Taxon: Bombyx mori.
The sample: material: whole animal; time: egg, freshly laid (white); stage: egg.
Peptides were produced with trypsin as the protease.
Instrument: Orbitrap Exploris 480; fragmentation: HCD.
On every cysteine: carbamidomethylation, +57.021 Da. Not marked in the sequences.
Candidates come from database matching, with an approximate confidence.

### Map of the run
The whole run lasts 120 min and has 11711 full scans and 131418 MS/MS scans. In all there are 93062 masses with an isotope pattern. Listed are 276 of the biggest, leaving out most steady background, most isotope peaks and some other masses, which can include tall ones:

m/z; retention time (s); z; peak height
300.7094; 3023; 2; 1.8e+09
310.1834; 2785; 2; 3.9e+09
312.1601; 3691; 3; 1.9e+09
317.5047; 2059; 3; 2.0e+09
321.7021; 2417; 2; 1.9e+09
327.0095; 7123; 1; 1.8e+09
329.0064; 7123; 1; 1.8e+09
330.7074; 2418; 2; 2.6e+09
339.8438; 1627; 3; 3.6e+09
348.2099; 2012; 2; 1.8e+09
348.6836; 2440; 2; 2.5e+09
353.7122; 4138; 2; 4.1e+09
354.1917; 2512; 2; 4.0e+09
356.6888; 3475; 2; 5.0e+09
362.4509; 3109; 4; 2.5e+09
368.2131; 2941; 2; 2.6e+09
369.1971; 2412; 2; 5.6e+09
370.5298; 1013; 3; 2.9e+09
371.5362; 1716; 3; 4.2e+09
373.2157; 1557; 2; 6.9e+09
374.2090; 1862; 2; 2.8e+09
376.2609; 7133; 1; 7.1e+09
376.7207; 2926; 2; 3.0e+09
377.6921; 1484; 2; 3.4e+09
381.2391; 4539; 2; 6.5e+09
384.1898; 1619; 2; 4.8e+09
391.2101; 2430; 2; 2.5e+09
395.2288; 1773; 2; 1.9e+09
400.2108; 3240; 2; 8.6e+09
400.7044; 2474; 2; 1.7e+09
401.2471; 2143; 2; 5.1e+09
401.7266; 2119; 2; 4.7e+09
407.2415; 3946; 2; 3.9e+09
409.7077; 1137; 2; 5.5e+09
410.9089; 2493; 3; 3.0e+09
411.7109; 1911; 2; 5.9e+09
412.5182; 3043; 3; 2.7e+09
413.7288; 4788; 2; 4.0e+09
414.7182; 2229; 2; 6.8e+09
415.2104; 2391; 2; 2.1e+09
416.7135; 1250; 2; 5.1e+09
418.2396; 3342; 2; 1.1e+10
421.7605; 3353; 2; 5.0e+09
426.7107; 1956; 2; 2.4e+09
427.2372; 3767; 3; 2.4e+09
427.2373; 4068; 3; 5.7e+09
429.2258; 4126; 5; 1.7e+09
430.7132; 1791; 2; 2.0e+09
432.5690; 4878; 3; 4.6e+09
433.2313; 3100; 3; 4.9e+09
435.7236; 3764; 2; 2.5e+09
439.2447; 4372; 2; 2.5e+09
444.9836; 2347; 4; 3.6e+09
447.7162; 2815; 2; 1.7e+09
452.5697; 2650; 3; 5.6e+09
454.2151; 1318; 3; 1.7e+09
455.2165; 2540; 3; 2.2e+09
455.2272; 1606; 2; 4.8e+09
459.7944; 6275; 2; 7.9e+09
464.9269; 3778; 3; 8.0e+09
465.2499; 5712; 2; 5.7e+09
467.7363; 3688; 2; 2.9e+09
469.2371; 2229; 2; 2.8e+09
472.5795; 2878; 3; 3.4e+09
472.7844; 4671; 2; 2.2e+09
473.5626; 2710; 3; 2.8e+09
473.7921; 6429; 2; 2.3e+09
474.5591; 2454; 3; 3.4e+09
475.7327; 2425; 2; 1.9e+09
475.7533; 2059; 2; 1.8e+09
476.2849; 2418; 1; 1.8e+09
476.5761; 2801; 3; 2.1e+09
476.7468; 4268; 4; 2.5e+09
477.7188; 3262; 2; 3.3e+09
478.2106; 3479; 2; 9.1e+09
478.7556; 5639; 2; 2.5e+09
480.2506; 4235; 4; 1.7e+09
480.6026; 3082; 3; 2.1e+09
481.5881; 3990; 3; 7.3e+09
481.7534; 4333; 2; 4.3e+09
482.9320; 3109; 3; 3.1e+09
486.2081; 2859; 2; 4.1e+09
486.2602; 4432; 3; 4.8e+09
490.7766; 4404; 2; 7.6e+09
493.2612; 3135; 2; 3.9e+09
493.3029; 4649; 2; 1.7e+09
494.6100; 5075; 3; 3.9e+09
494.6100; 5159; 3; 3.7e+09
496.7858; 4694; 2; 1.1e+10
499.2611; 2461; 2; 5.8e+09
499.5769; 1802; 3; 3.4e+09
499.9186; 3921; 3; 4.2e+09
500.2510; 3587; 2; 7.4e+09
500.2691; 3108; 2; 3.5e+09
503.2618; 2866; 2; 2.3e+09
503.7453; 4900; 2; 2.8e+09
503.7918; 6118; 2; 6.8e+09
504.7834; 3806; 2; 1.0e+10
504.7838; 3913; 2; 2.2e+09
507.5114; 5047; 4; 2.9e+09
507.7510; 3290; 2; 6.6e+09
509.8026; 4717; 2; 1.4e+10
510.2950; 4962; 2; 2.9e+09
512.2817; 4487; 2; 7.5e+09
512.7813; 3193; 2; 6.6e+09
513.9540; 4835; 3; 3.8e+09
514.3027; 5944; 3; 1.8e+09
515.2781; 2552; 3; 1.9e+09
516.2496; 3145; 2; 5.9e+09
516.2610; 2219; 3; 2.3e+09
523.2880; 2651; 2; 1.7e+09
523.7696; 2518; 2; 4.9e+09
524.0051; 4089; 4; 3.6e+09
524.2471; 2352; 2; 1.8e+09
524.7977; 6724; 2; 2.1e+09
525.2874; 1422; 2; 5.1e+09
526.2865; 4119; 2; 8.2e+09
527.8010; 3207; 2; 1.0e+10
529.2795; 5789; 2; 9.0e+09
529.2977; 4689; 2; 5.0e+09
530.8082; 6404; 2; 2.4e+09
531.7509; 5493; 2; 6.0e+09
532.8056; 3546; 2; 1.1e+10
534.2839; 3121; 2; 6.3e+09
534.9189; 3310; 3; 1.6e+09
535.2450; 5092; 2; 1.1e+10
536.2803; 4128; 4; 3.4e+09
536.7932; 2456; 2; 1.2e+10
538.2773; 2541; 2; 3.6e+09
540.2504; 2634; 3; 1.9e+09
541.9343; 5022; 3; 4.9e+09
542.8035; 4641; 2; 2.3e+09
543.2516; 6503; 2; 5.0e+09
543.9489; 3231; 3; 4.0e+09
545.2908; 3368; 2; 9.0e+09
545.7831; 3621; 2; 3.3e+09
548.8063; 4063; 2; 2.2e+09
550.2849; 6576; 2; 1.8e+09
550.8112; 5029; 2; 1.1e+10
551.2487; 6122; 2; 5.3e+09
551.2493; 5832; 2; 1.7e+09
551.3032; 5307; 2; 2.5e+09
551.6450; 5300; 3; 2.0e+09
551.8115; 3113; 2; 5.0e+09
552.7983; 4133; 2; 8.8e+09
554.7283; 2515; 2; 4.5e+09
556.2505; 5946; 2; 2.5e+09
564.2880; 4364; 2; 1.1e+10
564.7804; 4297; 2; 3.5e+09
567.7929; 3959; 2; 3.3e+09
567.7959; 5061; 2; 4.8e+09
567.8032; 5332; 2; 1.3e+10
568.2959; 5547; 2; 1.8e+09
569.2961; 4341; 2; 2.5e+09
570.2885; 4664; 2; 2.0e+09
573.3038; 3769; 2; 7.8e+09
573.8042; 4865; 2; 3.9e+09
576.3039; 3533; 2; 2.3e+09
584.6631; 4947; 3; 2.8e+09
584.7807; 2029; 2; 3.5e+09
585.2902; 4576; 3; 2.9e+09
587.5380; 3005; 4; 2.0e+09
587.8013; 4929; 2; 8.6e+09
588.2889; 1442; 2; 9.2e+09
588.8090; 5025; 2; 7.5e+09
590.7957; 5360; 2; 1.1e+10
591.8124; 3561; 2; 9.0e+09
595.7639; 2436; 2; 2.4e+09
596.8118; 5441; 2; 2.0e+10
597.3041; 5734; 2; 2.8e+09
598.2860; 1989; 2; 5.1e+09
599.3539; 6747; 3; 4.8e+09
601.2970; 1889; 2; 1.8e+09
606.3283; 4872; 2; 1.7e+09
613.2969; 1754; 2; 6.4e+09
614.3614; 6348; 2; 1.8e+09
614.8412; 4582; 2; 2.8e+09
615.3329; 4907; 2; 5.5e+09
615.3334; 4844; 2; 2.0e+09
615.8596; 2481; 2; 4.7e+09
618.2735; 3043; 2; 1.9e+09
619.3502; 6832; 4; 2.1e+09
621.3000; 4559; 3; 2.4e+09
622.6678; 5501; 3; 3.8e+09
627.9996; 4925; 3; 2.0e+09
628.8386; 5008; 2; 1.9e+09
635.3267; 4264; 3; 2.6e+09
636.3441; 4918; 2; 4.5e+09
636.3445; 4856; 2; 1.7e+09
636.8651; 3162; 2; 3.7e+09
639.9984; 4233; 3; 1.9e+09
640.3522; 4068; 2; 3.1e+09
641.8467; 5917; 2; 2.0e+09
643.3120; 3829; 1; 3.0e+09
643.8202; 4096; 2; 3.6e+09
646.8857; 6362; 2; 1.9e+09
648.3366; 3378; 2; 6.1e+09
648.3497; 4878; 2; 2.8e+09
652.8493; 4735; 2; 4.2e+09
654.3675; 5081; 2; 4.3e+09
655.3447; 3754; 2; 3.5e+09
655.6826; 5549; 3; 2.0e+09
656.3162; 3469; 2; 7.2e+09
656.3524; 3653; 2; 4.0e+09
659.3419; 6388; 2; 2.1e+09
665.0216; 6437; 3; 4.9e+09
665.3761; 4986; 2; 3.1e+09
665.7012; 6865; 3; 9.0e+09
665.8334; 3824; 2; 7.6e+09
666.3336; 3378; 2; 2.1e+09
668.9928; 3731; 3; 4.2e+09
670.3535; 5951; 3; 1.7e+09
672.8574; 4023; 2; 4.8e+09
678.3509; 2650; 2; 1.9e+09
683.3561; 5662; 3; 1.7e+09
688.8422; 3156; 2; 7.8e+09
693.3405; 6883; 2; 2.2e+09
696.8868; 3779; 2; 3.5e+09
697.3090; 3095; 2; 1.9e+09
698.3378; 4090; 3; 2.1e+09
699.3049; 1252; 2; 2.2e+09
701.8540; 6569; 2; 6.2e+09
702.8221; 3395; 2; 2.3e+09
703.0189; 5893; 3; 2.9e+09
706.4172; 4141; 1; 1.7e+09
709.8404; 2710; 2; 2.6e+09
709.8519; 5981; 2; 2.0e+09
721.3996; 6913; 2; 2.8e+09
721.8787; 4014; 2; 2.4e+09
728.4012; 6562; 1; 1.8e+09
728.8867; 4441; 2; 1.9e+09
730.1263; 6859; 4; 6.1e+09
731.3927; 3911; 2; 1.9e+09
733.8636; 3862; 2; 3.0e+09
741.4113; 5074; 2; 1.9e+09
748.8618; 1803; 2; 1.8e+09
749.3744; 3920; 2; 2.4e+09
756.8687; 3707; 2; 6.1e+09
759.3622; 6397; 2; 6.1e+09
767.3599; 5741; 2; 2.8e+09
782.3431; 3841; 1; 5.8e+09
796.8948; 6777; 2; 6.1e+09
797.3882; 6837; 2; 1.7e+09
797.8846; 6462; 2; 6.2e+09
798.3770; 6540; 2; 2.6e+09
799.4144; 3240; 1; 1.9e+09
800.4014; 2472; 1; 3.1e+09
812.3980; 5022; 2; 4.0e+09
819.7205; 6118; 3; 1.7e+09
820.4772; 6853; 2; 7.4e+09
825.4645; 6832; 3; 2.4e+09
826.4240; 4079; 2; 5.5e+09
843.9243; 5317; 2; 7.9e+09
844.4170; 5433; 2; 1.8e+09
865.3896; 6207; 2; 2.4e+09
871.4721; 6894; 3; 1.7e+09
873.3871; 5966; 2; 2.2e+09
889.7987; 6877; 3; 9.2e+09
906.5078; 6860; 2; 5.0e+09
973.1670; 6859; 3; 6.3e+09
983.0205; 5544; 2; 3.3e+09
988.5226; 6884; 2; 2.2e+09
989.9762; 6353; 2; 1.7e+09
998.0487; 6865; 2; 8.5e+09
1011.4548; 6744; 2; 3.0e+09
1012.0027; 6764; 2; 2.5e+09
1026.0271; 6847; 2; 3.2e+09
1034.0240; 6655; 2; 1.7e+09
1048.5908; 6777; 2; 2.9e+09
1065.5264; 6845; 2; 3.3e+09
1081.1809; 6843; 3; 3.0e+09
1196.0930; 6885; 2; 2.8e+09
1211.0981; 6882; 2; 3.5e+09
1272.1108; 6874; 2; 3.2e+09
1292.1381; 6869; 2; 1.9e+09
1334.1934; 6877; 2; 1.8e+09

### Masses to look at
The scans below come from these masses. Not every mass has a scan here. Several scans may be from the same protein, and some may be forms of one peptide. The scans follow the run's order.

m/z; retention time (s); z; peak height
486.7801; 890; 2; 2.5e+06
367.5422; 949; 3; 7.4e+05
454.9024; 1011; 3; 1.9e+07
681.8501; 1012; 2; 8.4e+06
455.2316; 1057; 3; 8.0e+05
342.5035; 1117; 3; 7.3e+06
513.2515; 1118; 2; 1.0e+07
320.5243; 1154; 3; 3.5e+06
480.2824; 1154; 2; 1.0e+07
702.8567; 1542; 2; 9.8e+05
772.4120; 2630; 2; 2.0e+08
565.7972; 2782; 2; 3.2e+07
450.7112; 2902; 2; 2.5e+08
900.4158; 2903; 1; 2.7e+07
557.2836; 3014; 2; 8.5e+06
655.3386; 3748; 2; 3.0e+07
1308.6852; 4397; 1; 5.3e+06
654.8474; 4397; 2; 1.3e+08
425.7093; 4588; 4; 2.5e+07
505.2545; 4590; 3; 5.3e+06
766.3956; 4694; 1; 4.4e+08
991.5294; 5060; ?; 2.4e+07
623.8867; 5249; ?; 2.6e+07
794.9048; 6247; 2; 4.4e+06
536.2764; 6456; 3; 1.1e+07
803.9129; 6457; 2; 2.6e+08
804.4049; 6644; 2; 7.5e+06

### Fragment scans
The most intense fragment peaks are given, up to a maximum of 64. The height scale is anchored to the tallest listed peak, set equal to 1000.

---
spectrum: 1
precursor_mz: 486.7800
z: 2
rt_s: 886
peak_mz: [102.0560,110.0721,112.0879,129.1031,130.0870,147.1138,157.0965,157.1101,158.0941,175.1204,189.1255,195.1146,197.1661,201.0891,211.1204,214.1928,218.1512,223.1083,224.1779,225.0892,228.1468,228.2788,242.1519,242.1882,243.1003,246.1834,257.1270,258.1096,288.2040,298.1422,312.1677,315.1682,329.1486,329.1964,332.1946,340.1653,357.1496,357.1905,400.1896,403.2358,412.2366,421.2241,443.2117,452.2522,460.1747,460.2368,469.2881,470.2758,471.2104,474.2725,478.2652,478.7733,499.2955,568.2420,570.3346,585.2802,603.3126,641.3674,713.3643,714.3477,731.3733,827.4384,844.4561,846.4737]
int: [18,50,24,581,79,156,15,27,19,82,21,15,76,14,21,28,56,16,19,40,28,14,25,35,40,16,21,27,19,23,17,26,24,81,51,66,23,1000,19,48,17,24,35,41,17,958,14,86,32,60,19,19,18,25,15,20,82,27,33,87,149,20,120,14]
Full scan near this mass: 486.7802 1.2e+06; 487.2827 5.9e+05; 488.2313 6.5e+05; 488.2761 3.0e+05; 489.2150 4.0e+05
Explained peaks: 147.1138: y1 | 218.1512: y2 | 332.1946: y3 | 403.2358: y4 | 474.2725: y5 | 603.3126: y6 | 731.3733: y7 | 844.4561: y8 | 242.1882: b2 | 499.2955: b4 | 570.3346: b5 | 641.3674: b6 | 129.1031: y1-H2O | 130.0870: y1-NH3 | 315.1682: y3-NH3 | 713.3643: y7-H2O | 714.3477: y7-NH3 | 357.1905: y7-H2O++ | 827.4384: y8-NH3 | 224.1779: b2-H2O | 214.1928: a2 | 478.2652: parent-NH3++ | 257.1270: int. AAN | 329.1486: int. QEA | 102.0560: imm E
Putative peptide: KIQEAANAK
Assignment confidence: secure, 99%

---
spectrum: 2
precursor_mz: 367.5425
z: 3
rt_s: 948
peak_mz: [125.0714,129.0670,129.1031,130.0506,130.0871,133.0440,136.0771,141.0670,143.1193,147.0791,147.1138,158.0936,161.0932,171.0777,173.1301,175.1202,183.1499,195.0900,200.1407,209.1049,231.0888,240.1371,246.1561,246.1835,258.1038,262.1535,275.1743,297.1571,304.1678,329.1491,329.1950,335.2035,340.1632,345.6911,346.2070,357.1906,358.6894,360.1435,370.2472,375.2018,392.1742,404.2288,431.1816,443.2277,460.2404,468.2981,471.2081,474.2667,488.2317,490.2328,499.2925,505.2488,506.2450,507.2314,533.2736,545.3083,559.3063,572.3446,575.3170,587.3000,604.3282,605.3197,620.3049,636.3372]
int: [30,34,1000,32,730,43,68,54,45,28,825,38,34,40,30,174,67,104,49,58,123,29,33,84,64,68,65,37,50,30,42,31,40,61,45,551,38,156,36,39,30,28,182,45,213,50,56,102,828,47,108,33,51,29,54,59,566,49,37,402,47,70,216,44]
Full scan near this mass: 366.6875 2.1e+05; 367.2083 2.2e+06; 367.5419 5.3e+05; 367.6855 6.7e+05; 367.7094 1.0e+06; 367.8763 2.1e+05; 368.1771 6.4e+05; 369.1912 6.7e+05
Explained peaks: none
Putative peptide: unknown

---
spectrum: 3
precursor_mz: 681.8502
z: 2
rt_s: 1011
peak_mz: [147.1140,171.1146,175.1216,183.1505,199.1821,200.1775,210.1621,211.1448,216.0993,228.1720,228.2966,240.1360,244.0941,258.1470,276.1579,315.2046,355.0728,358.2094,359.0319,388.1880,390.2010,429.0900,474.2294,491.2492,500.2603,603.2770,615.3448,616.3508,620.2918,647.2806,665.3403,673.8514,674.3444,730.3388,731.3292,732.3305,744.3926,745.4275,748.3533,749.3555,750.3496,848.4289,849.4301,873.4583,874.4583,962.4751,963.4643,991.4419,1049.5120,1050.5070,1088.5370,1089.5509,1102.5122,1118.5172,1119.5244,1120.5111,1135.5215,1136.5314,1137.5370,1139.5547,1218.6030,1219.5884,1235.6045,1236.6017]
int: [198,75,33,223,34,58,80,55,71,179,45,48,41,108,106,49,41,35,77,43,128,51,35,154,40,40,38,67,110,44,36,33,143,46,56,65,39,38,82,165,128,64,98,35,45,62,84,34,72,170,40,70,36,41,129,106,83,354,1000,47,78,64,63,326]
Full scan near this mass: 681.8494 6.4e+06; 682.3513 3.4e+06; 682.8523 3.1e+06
Explained peaks: 147.1140: y1 | 276.1579: y2 | 390.2010: y3 | 491.2492: y4 | 620.2918: y5 | 748.3533: y6 | 1135.5215: y10 | 228.1720: b2 | 315.2046: b3 | 615.3448: b6 | 258.1470: y2-H2O | 730.3388: y6-H2O | 731.3292: y6-NH3 | 210.1621: b2-H2O | 211.1448: b2-NH3 | 200.1775: a2 | 388.1880: int. VSSN
Putative peptide: KVSSNVQETNEK
Assignment confidence: secure, 99%

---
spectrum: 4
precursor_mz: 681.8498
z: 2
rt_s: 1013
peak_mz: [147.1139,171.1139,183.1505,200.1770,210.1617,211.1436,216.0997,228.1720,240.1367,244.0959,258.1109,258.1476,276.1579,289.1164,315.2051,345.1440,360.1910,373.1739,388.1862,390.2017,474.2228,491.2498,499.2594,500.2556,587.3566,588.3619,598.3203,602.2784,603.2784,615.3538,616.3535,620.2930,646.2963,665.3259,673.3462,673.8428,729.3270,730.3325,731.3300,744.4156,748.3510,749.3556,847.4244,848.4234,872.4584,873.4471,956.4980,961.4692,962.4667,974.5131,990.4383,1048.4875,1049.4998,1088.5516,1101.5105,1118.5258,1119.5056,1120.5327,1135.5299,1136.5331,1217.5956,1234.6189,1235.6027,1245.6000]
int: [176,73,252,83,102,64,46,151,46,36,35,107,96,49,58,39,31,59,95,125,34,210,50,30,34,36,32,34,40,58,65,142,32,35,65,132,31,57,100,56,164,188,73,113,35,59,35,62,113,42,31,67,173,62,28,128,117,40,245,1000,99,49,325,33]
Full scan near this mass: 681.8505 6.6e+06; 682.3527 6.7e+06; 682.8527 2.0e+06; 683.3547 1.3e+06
The same precursor as scan 3 and at about the same time. Shared peaks include that scan's b6, y1, y2, y3, y4, y5, y6 and y10.
Explained peaks: 147.1139: y1 | 276.1579: y2 | 390.2017: y3 | 491.2498: y4 | 620.2930: y5 | 748.3510: y6 | 847.4244: y7 | 961.4692: y8 | 1048.4875: y9 | 1135.5299: y10 | 228.1720: b2 | 315.2051: b3 | 615.3538: b6 | 872.4584: b8 | 258.1476: y2-H2O | 373.1739: y3-NH3 | 474.2228: y4-NH3 | 602.2784: y5-H2O | 731.3300: y6-NH3 | 210.1617: b2-H2O | 211.1436: b2-NH3 | 499.2594: b5-NH3 | 598.3203: b6-NH3 | 200.1770: a2 | 587.3566: a6 | 673.3462: parent-NH3++ | 289.1164: int. SSN | 345.1440: int. ETN | 388.1862: int. VSSN
Putative peptide: KVSSNVQETNEK
Assignment confidence: secure, 99%

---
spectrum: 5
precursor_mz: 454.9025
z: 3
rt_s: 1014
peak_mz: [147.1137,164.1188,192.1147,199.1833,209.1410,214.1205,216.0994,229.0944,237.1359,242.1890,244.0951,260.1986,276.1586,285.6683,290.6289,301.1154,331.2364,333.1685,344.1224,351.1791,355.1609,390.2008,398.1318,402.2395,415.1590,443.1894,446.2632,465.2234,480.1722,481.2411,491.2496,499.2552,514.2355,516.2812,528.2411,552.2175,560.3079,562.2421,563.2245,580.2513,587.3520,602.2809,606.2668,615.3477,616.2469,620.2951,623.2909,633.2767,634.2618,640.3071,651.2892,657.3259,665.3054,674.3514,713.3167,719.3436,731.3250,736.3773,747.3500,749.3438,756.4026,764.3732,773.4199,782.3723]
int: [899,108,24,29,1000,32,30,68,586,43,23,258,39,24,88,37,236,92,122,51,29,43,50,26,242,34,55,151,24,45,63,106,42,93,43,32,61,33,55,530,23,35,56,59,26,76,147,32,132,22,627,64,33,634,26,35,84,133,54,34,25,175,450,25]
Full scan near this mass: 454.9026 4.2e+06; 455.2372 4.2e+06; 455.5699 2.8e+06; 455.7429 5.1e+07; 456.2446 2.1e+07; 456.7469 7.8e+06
Same neutral mass as scan 3, in a different charge state and at about the same time. Recurring here: scan 3's b6, y1, y2, y3, y4 and y5.
Explained peaks: 147.1137: y1 | 276.1586: y2 | 390.2008: y3 | 491.2496: y4 | 620.2951: y5 | 481.2411: y8++ | 402.2395: b4 | 516.2812: b5 | 615.3477: b6 | 602.2809: y5-H2O | 731.3250: y6-NH3 | 499.2552: b5-NH3 | 587.3520: a6
Putative peptide: KVSSNVQETNEK
Assignment confidence: secure, 99%
Likely interfering peptide: HVNNDALK (2+, m/z 455.74): 237.1359: b2 | 260.1986: y2 | 331.2364: y3 | 351.1791: b3 | 446.2632: y4 | 465.2234: b4 | 560.3079: y5 | 580.2513: b5 | 651.2892: b6 | 674.3514: y6 | 764.3732: b7 | 773.4199: y7

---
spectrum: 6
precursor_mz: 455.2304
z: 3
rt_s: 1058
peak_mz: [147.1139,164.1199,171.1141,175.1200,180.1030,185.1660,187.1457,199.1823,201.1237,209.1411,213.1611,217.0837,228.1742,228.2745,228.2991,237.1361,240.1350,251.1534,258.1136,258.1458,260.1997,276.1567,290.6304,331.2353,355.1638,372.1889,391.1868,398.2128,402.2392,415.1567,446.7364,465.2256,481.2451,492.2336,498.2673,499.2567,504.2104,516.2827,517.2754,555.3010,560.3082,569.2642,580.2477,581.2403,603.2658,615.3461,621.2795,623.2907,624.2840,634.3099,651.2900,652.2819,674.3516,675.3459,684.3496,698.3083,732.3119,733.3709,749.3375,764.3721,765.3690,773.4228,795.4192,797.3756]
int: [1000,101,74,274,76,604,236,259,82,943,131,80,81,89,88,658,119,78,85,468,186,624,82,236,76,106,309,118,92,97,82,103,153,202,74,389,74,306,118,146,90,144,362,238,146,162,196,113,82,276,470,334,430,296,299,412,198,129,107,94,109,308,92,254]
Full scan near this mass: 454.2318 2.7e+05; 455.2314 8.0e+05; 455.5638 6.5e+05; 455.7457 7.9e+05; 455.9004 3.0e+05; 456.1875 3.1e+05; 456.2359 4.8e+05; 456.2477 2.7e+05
Compared with scan 3, the neutral mass is about 0.98 Da heavier. Recurring here: scan 3's b2, b6, y1 and y2. Moved by the same mass: scan 3's y3 to 391.1868, y4 to 492.2336, y5 to 621.2795, y6 to 749.3375.
Explained peaks: 147.1139: y1 | 276.1567: y2 | 391.1868: y3 | 492.2336: y4 | 621.2795: y5 | 749.3375: y6 | 228.1742: b2 | 402.2392: b4 | 516.2827: b5 | 615.3461: b6 | 258.1458: y2-H2O | 603.2658: y5-H2O | 732.3119: y6-NH3 | 498.2673: b5-H2O | 499.2567: b5-NH3
Putative peptide: KVSSNVQETN(deam)EK
Assignment confidence: secure, 99%

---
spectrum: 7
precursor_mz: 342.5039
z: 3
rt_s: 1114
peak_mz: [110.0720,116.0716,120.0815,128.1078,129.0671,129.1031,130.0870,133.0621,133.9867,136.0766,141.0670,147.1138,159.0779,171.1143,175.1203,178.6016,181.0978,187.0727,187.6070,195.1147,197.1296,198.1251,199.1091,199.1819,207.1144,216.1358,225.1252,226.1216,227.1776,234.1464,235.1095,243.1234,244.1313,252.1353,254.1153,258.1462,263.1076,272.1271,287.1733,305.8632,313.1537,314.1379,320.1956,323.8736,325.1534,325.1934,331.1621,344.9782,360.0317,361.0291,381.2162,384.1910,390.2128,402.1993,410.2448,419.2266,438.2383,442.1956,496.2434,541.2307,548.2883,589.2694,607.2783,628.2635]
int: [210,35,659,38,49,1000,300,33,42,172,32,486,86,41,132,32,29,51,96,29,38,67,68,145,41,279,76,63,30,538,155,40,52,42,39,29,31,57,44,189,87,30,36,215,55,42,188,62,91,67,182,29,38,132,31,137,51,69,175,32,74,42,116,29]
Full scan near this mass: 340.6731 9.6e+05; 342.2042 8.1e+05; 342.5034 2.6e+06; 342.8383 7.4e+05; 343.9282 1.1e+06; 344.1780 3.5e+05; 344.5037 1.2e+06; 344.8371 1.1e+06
Explained peaks: 147.1138: y1 | 234.1464: y2 | 381.2162: y3 | 496.2434: y4 | 216.1358: b2 | 331.1621: b3 | 402.1993: b4 | 129.1031: y1-H2O | 130.0870: y1-NH3 | 607.2783: y5-NH3 | 198.1251: b2-H2O | 199.1091: b2-NH3 | 313.1537: b3-H2O | 314.1379: b3-NH3 | 384.1910: b4-H2O | 628.2635: b6-NH3 | 159.0779: int. DA-CO | 187.0727: int. DA | 207.1144: int. FS-CO | 235.1095: int. FS | 244.1313: int. KD | 120.0815: imm F
Putative peptide: SKDAQDFSK
Assignment confidence: secure, 99%

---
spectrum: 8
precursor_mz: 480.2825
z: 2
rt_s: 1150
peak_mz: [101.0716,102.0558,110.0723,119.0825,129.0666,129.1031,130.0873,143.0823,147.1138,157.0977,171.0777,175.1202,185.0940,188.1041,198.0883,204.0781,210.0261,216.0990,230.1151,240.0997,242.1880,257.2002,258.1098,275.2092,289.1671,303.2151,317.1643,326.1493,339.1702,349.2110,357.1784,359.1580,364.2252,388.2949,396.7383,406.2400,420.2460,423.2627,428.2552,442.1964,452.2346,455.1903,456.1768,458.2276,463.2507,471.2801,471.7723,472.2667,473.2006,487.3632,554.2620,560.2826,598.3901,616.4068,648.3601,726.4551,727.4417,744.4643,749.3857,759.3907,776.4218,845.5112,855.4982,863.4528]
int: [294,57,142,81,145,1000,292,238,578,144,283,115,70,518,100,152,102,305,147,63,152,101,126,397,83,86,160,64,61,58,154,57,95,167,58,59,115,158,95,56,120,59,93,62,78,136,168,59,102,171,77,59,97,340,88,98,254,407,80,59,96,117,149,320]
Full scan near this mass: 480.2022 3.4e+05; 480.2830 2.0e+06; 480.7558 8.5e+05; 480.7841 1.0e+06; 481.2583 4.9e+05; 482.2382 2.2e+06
Explained peaks: 147.1138: y1 | 275.2092: y2 | 388.2949: y3 | 487.3632: y4 | 616.4068: y5 | 744.4643: y6 | 845.5112: y7 | 423.2627: y7++ | 216.0990: b2 | 473.2006: b4 | 129.1031: y1-H2O | 130.0873: y1-NH3 | 257.2002: y2-H2O | 598.3901: y5-H2O | 726.4551: y6-H2O | 727.4417: y6-NH3 | 364.2252: y6-NH3++ | 198.0883: b2-H2O | 326.1493: b3-H2O | 455.1903: b4-H2O | 456.1768: b4-NH3 | 554.2620: b5-H2O | 188.1041: a2 | 471.2801: parent-H2O++ | 471.7723: parent-NH3++ | 230.1151: int. TQ | 240.0997: int. QE-H2O | 242.1880: int. IK | 258.1098: int. QE | 339.1702: int. QEV-H2O | 357.1784: int. QEV | 359.1580: int. TQE | 458.2276: int. TQEV | 101.0716: imm Q | 102.0558: imm E
Putative peptide: NTQEVIKK
Assignment confidence: secure, 99%
Likely interfering peptide: PSQEVATTK (2+, m/z 480.76): 185.0940: b2 | 349.2110: y3 | 420.2460: y4 | 442.1964: b4 | 648.3601: y6 | 776.4218: y7 | 863.4528: y8

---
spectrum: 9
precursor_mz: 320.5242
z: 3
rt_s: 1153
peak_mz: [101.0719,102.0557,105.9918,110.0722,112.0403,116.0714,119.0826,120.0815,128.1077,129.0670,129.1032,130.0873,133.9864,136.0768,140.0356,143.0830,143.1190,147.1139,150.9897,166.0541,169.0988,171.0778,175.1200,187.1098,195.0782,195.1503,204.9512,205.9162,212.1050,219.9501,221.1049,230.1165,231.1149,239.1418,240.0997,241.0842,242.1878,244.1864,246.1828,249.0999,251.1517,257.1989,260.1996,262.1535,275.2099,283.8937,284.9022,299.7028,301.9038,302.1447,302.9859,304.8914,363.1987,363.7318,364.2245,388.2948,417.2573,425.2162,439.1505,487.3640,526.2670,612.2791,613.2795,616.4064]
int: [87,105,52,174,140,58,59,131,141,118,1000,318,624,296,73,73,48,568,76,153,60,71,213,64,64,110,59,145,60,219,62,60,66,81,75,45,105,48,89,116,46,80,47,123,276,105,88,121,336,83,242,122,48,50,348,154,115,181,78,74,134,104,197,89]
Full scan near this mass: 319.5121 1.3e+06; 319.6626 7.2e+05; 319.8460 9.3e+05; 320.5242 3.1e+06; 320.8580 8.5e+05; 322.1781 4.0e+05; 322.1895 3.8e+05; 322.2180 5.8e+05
The same neutral mass as scan 8, in a different charge state and at about the same time. The peaks in common include that scan's y1, y2, y3, y4 and y5.
Explained peaks: 147.1139: y1 | 275.2099: y2 | 388.2948: y3 | 487.3640: y4 | 244.1864: y4++ | 616.4064: y5 | 129.1032: y1-H2O | 130.0873: y1-NH3 | 257.1989: y2-H2O | 299.7028: y5-H2O++ | 363.7318: y6-H2O++ | 364.2245: y6-NH3++ | 101.0719: imm Q | 102.0557: imm E
Putative peptide: NTQEVIKK
Assignment confidence: secure, 99%

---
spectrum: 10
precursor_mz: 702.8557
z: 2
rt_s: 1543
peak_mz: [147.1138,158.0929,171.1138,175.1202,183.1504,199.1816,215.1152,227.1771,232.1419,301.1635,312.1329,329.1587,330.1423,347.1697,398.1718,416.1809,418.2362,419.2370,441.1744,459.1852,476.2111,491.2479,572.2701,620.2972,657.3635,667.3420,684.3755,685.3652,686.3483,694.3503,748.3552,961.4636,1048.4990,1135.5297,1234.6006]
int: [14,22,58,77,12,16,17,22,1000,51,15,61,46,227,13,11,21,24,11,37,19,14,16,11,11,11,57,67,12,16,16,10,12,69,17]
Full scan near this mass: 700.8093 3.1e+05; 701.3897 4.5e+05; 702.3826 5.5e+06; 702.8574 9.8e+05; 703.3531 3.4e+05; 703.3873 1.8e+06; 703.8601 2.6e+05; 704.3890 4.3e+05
Explained peaks: 147.1138: y1 | 491.2479: y4 | 620.2972: y5 | 748.3552: y6 | 961.4636: y8 | 1048.4990: y9 | 1135.5297: y10 | 1234.6006: y11 | 171.1138: b1 | 657.3635: b6 | 694.3503: parent-NH3++
Putative peptide: (ac)-KVSSNVQETNEK
Assignment confidence: uncertain, 40%

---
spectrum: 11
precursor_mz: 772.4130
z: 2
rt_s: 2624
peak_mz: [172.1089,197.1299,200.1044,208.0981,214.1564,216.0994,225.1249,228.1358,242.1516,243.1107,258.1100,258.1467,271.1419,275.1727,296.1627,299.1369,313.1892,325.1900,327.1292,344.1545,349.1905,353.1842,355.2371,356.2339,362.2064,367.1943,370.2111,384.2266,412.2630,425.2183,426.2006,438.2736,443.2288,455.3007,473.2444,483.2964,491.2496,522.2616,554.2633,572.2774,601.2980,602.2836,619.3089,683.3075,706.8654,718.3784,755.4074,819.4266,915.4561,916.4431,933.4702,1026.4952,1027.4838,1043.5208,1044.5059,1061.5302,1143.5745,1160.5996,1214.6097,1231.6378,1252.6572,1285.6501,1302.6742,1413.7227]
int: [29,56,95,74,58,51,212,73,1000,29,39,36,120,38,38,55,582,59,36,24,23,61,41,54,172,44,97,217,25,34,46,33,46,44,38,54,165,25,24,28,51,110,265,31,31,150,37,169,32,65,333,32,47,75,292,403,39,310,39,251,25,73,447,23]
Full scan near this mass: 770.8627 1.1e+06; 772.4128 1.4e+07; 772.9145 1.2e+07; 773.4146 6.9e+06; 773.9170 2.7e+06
Explained peaks: 275.1727: y2 | 362.2064: y3 | 491.2496: y4 | 619.3089: y5 | 718.3784: y6 | 819.4266: y7 | 933.4702: y8 | 1061.5302: y9 | 1160.5996: y10 | 1231.6378: y11 | 1302.6742: y12 | 242.1516: b2 | 313.1892: b3 | 384.2266: b4 | 483.2964: b5 | 258.1467: y2-NH3 | 601.2980: y5-H2O | 602.2836: y5-NH3 | 915.4561: y8-H2O | 916.4431: y8-NH3 | 1043.5208: y9-H2O | 1044.5059: y9-NH3 | 522.2616: y9-H2O++ | 1143.5745: y10-NH3 | 1214.6097: y11-NH3 | 1285.6501: y12-NH3 | 706.8654: y13-H2O++ | 225.1249: b2-NH3 | 296.1627: b3-NH3 | 214.1564: a2 | 356.2339: a4 | 455.3007: a5 | 172.1089: int. QA-CO | 200.1044: int. QA | 216.0994: int. NT | 228.1358: int. VQ | 243.1107: int. QN | 258.1100: int. QE | 271.1419: int. QAA | 370.2111: int. QAAV | 443.2288: int. VQNT
Putative peptide: LQAAVQNTVQESQK
Assignment confidence: secure, 99%

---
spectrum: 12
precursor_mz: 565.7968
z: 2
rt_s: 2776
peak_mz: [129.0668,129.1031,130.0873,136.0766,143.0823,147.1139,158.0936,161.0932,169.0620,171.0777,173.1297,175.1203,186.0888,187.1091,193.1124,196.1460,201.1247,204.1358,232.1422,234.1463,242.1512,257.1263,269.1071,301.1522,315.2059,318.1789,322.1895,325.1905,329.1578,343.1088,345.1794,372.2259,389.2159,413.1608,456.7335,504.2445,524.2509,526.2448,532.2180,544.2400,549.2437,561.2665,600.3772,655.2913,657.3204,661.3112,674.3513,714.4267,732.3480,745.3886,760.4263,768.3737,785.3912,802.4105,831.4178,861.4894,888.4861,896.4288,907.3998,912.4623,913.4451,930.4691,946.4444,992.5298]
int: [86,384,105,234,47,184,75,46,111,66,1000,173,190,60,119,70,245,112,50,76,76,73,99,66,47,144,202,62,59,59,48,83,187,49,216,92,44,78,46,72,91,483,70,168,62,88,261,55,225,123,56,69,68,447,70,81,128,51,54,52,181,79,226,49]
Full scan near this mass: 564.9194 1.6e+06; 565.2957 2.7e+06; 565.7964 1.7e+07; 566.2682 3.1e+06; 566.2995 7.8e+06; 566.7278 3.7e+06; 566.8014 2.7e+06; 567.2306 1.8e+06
Explained peaks: 147.1139: y1 | 204.1358: y2 | 318.1789: y3 | 389.2159: y4 | 504.2445: y5 | 561.2665: y6 | 674.3513: y7 | 745.3886: y8 | 802.4105: y9 | 930.4691: y10 | 201.1247: b2 | 129.1031: y1-H2O | 130.0873: y1-NH3 | 187.1091: y2-NH3 | 301.1522: y3-NH3 | 544.2400: y6-NH3 | 657.3204: y7-NH3 | 785.3912: y9-NH3 | 912.4623: y10-H2O | 913.4451: y10-NH3 | 456.7335: y10-H2O++ | 173.1297: a2 | 129.0668: int. GA | 158.0936: int. QG-CO | 186.0888: int. QG | 242.1512: int. LQ | 257.1263: int. QGA
Putative peptide: SLQGALGDANGK
Assignment confidence: secure, 99%

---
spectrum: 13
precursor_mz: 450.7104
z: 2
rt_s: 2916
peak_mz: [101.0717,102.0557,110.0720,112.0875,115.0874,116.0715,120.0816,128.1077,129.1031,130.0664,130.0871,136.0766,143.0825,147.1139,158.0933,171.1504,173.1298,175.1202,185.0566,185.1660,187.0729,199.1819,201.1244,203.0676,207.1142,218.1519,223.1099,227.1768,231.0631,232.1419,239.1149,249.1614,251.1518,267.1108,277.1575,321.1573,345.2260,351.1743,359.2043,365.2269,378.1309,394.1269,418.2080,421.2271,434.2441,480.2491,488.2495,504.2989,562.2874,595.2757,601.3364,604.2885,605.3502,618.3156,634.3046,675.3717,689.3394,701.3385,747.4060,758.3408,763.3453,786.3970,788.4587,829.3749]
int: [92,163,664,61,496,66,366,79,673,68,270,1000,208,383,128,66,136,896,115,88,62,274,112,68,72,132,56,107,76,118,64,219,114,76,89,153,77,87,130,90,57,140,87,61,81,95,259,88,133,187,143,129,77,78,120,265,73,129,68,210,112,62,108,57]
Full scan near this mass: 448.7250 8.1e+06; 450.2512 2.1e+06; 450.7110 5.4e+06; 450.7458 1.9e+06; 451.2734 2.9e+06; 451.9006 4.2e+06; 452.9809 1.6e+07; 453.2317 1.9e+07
Explained peaks: 147.1139: y1 | 218.1519: y2 | 480.2491: y4 | 595.2757: y5 | 758.3408: y6 | 829.3749: y7 | 143.0825: b2 | 129.1031: y1-H2O | 130.0871: y1-NH3 | 201.1244: y2-NH3 | 115.0874: a2 | 378.1309: int. DDF | 394.1269: int. YDD | 120.0816: imm F | 136.0766: imm Y
Putative peptide: AAYDDFAK
Assignment confidence: secure, 99%

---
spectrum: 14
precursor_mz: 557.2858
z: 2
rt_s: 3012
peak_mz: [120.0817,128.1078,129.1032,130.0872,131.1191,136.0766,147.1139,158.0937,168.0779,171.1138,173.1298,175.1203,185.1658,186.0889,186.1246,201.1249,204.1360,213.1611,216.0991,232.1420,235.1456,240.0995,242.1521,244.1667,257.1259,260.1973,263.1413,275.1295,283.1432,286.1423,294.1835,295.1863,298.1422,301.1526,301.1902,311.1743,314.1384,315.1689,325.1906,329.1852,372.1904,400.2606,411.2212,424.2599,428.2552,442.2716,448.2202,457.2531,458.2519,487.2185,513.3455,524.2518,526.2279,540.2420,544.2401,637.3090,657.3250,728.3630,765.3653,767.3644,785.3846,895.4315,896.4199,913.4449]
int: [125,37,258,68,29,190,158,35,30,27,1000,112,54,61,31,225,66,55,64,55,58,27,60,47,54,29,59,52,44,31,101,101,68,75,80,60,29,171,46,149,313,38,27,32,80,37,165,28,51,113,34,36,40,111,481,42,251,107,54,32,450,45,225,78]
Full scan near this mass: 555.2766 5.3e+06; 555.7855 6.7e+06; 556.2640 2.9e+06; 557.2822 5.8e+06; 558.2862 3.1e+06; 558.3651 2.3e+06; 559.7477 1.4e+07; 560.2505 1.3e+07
Relative to scan 12, this peptide measures about 17.02 Da lighter. Recurring here: that scan's b2, y1 and y2. Moved by the same mass: scan 12's y3 to 301.1526, y4 to 372.1904, y5 to 487.2185, y6 to 544.2401, y7 to 657.3250.
Explained peaks: 147.1139: y1 | 204.1360: y2 | 301.1526: y3 | 372.1904: y4 | 487.2185: y5 | 544.2401: y6 | 657.3250: y7 | 728.3630: y8 | 785.3846: y9 | 913.4449: y10 | 201.1249: b2 | 329.1852: b3 | 129.1032: y1-H2O | 130.0872: y1-NH3 | 186.1246: y2-H2O | 283.1432: y3-H2O | 526.2279: y6-H2O | 895.4315: y10-H2O | 896.4199: y10-NH3 | 448.2202: y10-H2O++ | 311.1743: b3-H2O | 173.1298: a2 | 301.1902: a3 | 158.0937: int. QG-CO | 171.1138: int. LG | 186.0889: int. QG | 242.1521: int. LQ | 257.1259: int. QGA | 286.1423: int. LGD
Putative peptide: SLQGALGDAN(-nh3)GK
Assignment confidence: favoured, 75%

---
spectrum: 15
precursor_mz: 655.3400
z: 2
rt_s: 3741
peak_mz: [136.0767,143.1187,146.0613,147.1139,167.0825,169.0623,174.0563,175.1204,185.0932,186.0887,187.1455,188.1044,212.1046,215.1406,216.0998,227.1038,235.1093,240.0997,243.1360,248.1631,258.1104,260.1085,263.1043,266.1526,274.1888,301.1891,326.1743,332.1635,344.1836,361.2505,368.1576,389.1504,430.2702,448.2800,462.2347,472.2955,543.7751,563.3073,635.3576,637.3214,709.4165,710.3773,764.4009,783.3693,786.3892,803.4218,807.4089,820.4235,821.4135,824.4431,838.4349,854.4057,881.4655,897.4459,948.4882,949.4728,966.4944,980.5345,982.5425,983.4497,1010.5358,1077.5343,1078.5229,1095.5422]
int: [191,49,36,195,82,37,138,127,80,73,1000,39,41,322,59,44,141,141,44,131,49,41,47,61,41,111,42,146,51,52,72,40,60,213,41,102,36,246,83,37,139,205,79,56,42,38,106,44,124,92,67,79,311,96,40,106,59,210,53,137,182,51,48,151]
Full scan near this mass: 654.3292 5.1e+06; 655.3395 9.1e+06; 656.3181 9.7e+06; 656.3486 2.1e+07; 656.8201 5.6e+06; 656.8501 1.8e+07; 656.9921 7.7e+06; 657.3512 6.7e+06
Explained peaks: 147.1139: y1 | 248.1631: y2 | 361.2505: y3 | 448.2800: y4 | 563.3073: y5 | 710.3773: y6 | 838.4349: y7 | 966.4944: y8 | 1095.5422: y9 | 215.1406: b2 | 344.1836: b3 | 430.2702: y4-H2O | 820.4235: y7-H2O | 821.4135: y7-NH3 | 948.4882: y8-H2O | 949.4728: y8-NH3 | 1077.5343: y9-H2O | 1078.5229: y9-NH3 | 326.1743: b3-H2O | 187.1455: a2 | 235.1093: int. FN(deam)-CO | 240.0997: int. EQ-H2O | 243.1360: int. LE | 258.1104: int. EQ | 263.1043: int. FN(deam)
Putative peptide: TLEQQFN(deam)SLTK
Assignment confidence: secure, 99%

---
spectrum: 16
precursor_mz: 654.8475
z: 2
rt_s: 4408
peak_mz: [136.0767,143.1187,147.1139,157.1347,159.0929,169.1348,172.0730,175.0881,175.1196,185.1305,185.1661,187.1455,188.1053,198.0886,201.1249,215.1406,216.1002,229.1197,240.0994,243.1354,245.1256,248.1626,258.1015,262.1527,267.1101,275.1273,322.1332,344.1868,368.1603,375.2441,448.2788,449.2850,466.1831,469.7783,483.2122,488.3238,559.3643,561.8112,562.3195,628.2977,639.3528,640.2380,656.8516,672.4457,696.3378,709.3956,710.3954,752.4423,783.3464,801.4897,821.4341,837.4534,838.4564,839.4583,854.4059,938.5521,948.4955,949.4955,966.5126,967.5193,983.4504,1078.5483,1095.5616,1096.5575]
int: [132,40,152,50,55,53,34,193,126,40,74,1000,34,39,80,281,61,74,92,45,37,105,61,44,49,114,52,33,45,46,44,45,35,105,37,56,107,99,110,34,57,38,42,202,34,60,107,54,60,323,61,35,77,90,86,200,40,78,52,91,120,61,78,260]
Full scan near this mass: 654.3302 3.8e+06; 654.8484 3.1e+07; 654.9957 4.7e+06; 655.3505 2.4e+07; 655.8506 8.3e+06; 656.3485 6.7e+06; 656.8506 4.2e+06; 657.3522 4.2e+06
Relative to scan 15, this peptide measures about 0.99 Da lighter. Shared peaks include that scan's b2, b3, y1, y2 and y4. Moved by the same mass: scan 15's y5 to 562.3195, y6 to 709.3956, y7 to 837.4534.
Explained peaks: 147.1139: y1 | 248.1626: y2 | 448.2788: y4 | 562.3195: y5 | 709.3956: y6 | 837.4534: y7 | 215.1406: b2 | 344.1868: b3 | 948.4955: y8-NH3 | 187.1455: a2
Putative peptide: TLEQQFNSLTK
Assignment confidence: secure, 99%

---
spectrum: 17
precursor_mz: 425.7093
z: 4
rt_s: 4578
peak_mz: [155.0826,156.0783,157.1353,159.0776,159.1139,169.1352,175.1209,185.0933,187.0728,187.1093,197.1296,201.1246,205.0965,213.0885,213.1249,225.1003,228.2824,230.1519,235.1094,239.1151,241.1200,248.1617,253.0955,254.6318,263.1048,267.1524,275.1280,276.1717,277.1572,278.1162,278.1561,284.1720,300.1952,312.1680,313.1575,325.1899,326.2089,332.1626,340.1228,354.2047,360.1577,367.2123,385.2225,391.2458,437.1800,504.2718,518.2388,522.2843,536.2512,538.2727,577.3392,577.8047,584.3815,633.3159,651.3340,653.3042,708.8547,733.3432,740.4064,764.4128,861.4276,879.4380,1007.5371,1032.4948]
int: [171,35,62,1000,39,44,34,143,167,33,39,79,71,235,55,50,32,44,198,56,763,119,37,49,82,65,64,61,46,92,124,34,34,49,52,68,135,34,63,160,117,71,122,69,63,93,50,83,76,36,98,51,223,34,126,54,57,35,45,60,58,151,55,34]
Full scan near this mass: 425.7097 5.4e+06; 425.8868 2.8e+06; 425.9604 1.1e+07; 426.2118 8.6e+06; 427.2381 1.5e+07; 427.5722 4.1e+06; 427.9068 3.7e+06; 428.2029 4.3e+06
Explained peaks: 248.1617: y2 | 385.2225: y3 | 522.2843: y4 | 764.4128: y6 | 879.4380: y7 | 1007.5371: y8 | 504.2718: y8++ | 577.8047: y9++ | 651.3340: y10++ | 708.8547: y11++ | 187.0728: b2 | 230.1519: y2-H2O | 367.2123: y3-H2O | 633.3159: y5-H2O | 861.4276: y7-H2O | 159.0776: a2 | 360.1577: int. PDF | 538.2727: int. DFFK
Putative peptide: DAPDFFKDIEHHTK
Assignment confidence: secure, 99%

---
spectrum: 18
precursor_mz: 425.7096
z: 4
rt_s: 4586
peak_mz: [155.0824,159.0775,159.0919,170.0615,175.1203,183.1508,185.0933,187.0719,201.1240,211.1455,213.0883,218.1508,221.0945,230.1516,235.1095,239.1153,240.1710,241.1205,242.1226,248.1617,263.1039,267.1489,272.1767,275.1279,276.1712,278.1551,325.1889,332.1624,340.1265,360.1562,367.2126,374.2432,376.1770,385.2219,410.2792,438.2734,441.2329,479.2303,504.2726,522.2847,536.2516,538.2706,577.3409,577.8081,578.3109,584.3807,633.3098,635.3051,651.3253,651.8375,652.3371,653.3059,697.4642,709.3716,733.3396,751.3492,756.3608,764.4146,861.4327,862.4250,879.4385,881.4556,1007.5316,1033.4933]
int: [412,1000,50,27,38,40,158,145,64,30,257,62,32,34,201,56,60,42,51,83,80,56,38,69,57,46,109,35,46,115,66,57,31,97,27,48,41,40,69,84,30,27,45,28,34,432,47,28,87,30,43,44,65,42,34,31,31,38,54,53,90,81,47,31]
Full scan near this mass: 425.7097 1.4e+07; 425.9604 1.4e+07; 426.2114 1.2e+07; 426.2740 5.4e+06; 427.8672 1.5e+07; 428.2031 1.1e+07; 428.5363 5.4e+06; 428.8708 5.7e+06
Same precursor as scan 17 and at about the same time. Recurring here: that scan's y2, y3, y4, y6, y7, y8, y8++ and y9++.
Explained peaks: 248.1617: y2 | 385.2219: y3 | 522.2847: y4 | 651.3253: y5 | 764.4146: y6 | 879.4385: y7 | 1007.5316: y8 | 504.2726: y8++ | 577.8081: y9++ | 187.0719: b2 | 230.1516: y2-H2O | 367.2126: y3-H2O | 633.3098: y5-H2O | 861.4327: y7-H2O | 862.4250: y7-NH3 | 159.0775: a2 | 360.1562: int. PDF | 376.1770: int. HHT | 538.2706: int. DFFK | 578.3109: y9++ 13C
Putative peptide: DAPDFFKDIEHHTK
Assignment confidence: secure, 99%

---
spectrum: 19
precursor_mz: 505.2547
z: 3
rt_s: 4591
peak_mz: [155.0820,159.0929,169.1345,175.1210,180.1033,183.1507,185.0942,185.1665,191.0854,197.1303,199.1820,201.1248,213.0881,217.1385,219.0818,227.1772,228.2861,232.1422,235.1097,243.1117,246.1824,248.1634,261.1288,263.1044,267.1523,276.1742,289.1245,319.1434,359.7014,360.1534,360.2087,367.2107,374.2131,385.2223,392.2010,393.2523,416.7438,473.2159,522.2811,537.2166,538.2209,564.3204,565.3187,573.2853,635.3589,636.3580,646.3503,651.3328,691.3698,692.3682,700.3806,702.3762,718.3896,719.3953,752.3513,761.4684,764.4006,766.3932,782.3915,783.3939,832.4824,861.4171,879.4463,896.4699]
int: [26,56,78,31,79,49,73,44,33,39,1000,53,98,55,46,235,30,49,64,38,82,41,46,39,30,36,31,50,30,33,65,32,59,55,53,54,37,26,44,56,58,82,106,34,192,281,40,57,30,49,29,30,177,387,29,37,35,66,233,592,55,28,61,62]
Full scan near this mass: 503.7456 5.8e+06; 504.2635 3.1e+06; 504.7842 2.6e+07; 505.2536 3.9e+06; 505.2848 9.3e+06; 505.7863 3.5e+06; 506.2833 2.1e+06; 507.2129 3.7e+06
Relative to scan 17, this peptide measures about 186.07 Da lighter. Recurring here: scan 17's y2, y3, y4, y6 and y7.
Explained peaks: 248.1634: y2 | 385.2223: y3 | 522.2811: y4 | 651.3328: y5 | 764.4006: y6 | 879.4463: y7 | 213.0881: b2 | 360.1534: b3 | 367.2107: y3-H2O | 861.4171: y7-H2O | 185.0942: a2
Putative peptide: PDFFKDIEHHTK
Assignment confidence: probable, 90%

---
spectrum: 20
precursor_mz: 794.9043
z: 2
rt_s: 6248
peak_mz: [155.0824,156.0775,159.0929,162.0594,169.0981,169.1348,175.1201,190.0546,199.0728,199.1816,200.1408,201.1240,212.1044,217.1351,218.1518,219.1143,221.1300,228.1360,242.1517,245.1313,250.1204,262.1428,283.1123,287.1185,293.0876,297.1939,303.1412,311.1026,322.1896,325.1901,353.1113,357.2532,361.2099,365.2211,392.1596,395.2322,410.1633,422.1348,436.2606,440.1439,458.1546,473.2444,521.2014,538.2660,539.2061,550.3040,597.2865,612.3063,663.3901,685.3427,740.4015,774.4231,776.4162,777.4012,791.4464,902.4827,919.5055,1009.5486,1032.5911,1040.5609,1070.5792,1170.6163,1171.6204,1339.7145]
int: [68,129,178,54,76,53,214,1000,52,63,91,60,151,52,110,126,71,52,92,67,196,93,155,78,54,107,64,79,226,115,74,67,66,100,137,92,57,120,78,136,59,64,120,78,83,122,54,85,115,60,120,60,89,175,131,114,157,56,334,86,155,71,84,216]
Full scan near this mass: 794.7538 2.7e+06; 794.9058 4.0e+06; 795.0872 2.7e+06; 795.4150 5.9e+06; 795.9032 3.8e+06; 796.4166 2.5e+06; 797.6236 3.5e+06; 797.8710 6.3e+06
Explained peaks: 218.1518: y2 | 365.2211: y3 | 436.2606: y4 | 550.3040: y5 | 663.3901: y6 | 791.4464: y7 | 919.5055: y8 | 1032.5911: y9 | 458.1546: b5 | 200.1408: y2-H2O | 201.1240: y2-NH3 | 774.4231: y7-NH3 | 902.4827: y8-NH3 | 353.1113: b4-H2O | 440.1439: b5-H2O
Putative peptide: D(-h2o)GSESVLQQLNAFAK
Assignment confidence: uncertain, 45%
Other candidates: DGS(-h2o)ESVLQQLNAFAK (outside chance, 25%); DGSE(-h2o)SVLQQLNAFAK (outside chance, 20%)
Same sequence; the site is what is uncertain.

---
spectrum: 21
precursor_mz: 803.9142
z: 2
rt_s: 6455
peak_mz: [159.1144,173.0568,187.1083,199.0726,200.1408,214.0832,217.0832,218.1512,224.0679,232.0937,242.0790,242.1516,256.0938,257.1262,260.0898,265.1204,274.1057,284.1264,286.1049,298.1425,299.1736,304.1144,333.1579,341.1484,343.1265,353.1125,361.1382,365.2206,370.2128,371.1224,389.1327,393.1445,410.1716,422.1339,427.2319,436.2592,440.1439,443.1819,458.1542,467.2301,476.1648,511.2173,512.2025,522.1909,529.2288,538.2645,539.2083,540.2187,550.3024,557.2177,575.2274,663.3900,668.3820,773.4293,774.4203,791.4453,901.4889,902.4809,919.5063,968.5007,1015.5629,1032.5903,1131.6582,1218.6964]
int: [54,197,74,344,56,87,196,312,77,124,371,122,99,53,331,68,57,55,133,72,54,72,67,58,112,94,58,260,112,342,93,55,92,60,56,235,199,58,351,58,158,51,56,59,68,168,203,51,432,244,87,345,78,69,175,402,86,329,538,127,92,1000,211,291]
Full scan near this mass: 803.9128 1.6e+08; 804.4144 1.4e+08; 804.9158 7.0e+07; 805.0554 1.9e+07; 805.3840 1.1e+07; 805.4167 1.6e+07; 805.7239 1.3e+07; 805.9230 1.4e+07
Explained peaks: 218.1512: y2 | 365.2206: y3 | 436.2592: y4 | 550.3024: y5 | 663.3900: y6 | 791.4453: y7 | 919.5063: y8 | 1032.5903: y9 | 1131.6582: y10 | 1218.6964: y11 | 173.0568: b2 | 260.0898: b3 | 389.1327: b4 | 476.1648: b5 | 200.1408: y2-H2O | 774.4203: y7-NH3 | 902.4809: y8-NH3 | 1015.5629: y9-NH3 | 242.0790: b3-H2O | 371.1224: b4-H2O | 458.1542: b5-H2O | 232.0937: a3 | 361.1382: a4 | 159.1144: int. SV-CO | 187.1083: int. SV | 199.0726: int. SE-H2O | 217.0832: int. SE | 242.1516: int. LQ | 256.0938: int. GSE-H2O | 257.1262: int. QQ | 274.1057: int. GSE | 286.1049: int. SES-H2O | 299.1736: int. LNA | 304.1144: int. SES | 333.1579: int. NAF | 370.2128: int. LQQ | 427.2319: int. QLNA
Putative peptide: DGSESVLQQLNAFAK
Assignment confidence: secure, 99%

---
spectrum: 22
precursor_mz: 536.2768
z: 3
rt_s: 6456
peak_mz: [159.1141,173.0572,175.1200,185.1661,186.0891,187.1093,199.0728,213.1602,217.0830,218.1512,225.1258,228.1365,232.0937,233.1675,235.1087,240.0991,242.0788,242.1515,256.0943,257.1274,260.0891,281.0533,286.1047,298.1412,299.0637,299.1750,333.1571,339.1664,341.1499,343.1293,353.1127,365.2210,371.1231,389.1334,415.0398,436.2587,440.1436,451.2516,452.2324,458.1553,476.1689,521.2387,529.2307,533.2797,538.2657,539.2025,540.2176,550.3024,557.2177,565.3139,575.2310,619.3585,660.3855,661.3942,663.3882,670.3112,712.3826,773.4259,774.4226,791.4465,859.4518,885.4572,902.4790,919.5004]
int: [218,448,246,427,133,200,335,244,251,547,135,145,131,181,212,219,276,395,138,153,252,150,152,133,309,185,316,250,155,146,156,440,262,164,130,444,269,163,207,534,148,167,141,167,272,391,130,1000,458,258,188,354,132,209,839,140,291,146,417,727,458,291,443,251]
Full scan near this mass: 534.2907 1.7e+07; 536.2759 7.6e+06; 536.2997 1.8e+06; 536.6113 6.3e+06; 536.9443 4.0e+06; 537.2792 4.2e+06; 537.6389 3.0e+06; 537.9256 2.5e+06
Same neutral mass as scan 21, at another charge and at about the same time. Recurring here: that scan's b5, y2, y3, y4, y5, y6, y7 and y8.
Explained peaks: 218.1512: y2 | 365.2210: y3 | 436.2587: y4 | 550.3024: y5 | 663.3882: y6 | 791.4465: y7 | 919.5004: y8 | 173.0572: b2 | 260.0891: b3 | 389.1334: b4 | 476.1689: b5 | 575.2310: b6 | 533.2797: y5-NH3 | 774.4226: y7-NH3 | 902.4790: y8-NH3 | 242.0788: b3-H2O | 371.1231: b4-H2O | 458.1553: b5-H2O | 670.3112: b7-H2O | 232.0937: a3 | 159.1141: int. SV-CO | 185.1661: int. VL-CO | 186.0891: int. NA | 187.1093: int. SV | 199.0728: int. SE-H2O | 213.1602: int. VL | 217.0830: int. SE | 228.1365: int. LN | 242.1515: int. LQ | 257.1274: int. QQ | 299.1750: int. LNA | 333.1571: int. NAF
Putative peptide: DGSESVLQQLNAFAK
Assignment confidence: secure, 99%

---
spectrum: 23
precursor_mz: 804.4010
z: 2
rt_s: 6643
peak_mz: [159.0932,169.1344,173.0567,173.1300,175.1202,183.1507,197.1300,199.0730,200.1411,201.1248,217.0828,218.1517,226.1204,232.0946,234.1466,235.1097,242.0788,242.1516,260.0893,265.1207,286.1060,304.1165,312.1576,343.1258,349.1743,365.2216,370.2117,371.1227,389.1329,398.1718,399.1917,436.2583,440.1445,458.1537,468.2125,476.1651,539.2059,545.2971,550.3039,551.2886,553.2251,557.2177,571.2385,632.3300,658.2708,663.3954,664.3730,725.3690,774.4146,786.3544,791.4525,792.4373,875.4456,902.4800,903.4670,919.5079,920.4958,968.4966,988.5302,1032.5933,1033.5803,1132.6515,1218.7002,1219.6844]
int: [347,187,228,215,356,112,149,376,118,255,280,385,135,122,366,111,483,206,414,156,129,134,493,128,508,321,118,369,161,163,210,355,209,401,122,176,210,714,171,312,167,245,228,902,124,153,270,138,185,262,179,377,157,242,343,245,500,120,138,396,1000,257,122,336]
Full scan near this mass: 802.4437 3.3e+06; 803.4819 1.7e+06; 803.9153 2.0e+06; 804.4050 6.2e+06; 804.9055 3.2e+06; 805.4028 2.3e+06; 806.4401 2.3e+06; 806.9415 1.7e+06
Against scan 21, this peptide measures about 0.97 Da heavier. Shared peaks include scan 21's b2, b3, b4, b5, y2, y3 and y4. Moved by the same mass: that scan's y5 to 551.2886, y6 to 664.3730, y7 to 792.4373, y8 to 920.4958, y9 to 1033.5803.
Explained peaks: 218.1517: y2 | 365.2216: y3 | 436.2583: y4 | 551.2886: y5 | 664.3730: y6 | 792.4373: y7 | 920.4958: y8 | 1033.5803: y9 | 1132.6515: y10 | 1219.6844: y11 | 173.0567: b2 | 260.0893: b3 | 389.1329: b4 | 476.1651: b5 | 200.1411: y2-H2O | 201.1248: y2-NH3 | 903.4670: y8-NH3 | 242.0788: b3-H2O | 371.1227: b4-H2O | 458.1537: b5-H2O | 557.2177: b6-H2O | 232.0946: a3 | 199.0730: int. SE-H2O | 217.0828: int. SE | 242.1516: int. LQ | 286.1060: int. SES-H2O | 304.1165: int. SES | 370.2117: int. LQQ
Putative peptide: DGSESVLQQLN(deam)AFAK
Assignment confidence: probable, 90%
Other candidates: DGSESVLQQ(deam)LNAFAK (outside chance, 5%)
Same sequence; the site is what is uncertain.

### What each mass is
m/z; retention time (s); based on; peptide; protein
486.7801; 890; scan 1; KIQEAANAK; Apolipophorin-III (A0A8R2R2W4)
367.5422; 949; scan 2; no label; -
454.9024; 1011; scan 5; KVSSNVQETNEK; Apolipophorin-III (A0A8R2R2W4)
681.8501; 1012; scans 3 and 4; KVSSNVQETNEK; Apolipophorin-III (A0A8R2R2W4)
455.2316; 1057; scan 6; KVSSNVQETN(deam)EK; Apolipophorin-III (A0A8R2R2W4)
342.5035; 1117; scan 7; SKDAQDFSK; Apolipophorin-III (A0A8R2R2W4)
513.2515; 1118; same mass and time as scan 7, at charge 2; SKDAQDFSK; Apolipophorin-III (A0A8R2R2W4)
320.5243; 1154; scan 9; NTQEVIKK; Apolipophorin-III (A0A8R2R2W4)
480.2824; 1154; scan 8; NTQEVIKK; Apolipophorin-III (A0A8R2R2W4)
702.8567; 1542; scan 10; (ac)-KVSSNVQETNEK (only a guess); Apolipophorin-III (A0A8R2R2W4), if the peptide is right
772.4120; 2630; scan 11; LQAAVQNTVQESQK; Apolipophorin-III (A0A8R2R2W4)
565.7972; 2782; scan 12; SLQGALGDANGK; Apolipophorin-III (A0A8R2R2W4)
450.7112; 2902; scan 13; AAYDDFAK; Apolipophorin-III (A0A8R2R2W4)
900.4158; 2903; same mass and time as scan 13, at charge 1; AAYDDFAK; Apolipophorin-III (A0A8R2R2W4)
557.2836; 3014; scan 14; SLQGALGDAN(-nh3)GK (uncertain); Apolipophorin-III (A0A8R2R2W4), if the peptide is right
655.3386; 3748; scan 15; TLEQQFN(deam)SLTK; Apolipophorin-III (A0A8R2R2W4)
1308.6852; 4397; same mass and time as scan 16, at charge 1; TLEQQFNSLTK; Apolipophorin-III (A0A8R2R2W4)
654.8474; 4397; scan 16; TLEQQFNSLTK; Apolipophorin-III (A0A8R2R2W4)
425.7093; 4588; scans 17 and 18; DAPDFFKDIEHHTK; Apolipophorin-III (A0A8R2R2W4)
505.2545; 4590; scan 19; PDFFKDIEHHTK; Apolipophorin-III (A0A8R2R2W4)
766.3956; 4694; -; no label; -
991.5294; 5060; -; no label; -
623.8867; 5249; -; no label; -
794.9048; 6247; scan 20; D(-h2o)GSESVLQQLNAFAK (site uncertain); Apolipophorin-III (A0A8R2R2W4)
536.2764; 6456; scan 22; DGSESVLQQLNAFAK; Apolipophorin-III (A0A8R2R2W4)
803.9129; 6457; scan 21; DGSESVLQQLNAFAK; Apolipophorin-III (A0A8R2R2W4)
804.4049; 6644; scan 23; DGSESVLQQLN(deam)AFAK (site uncertain); Apolipophorin-III (A0A8R2R2W4)

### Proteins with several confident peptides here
- Scans 1, 3, 4, 5, 6, 7, 8, 9, 11, 12, 13, 15, 16, 17, 18, 19, 20, 21, 22 and 23: 11 peptides of Apolipophorin-III (692632, A0A8R2R2W4). These scans cover residues 110-123, 128-147, 151-177, 214-227, 231-242 and 249-272 of its 273 residues. Scans 10 and 14 may belong here too.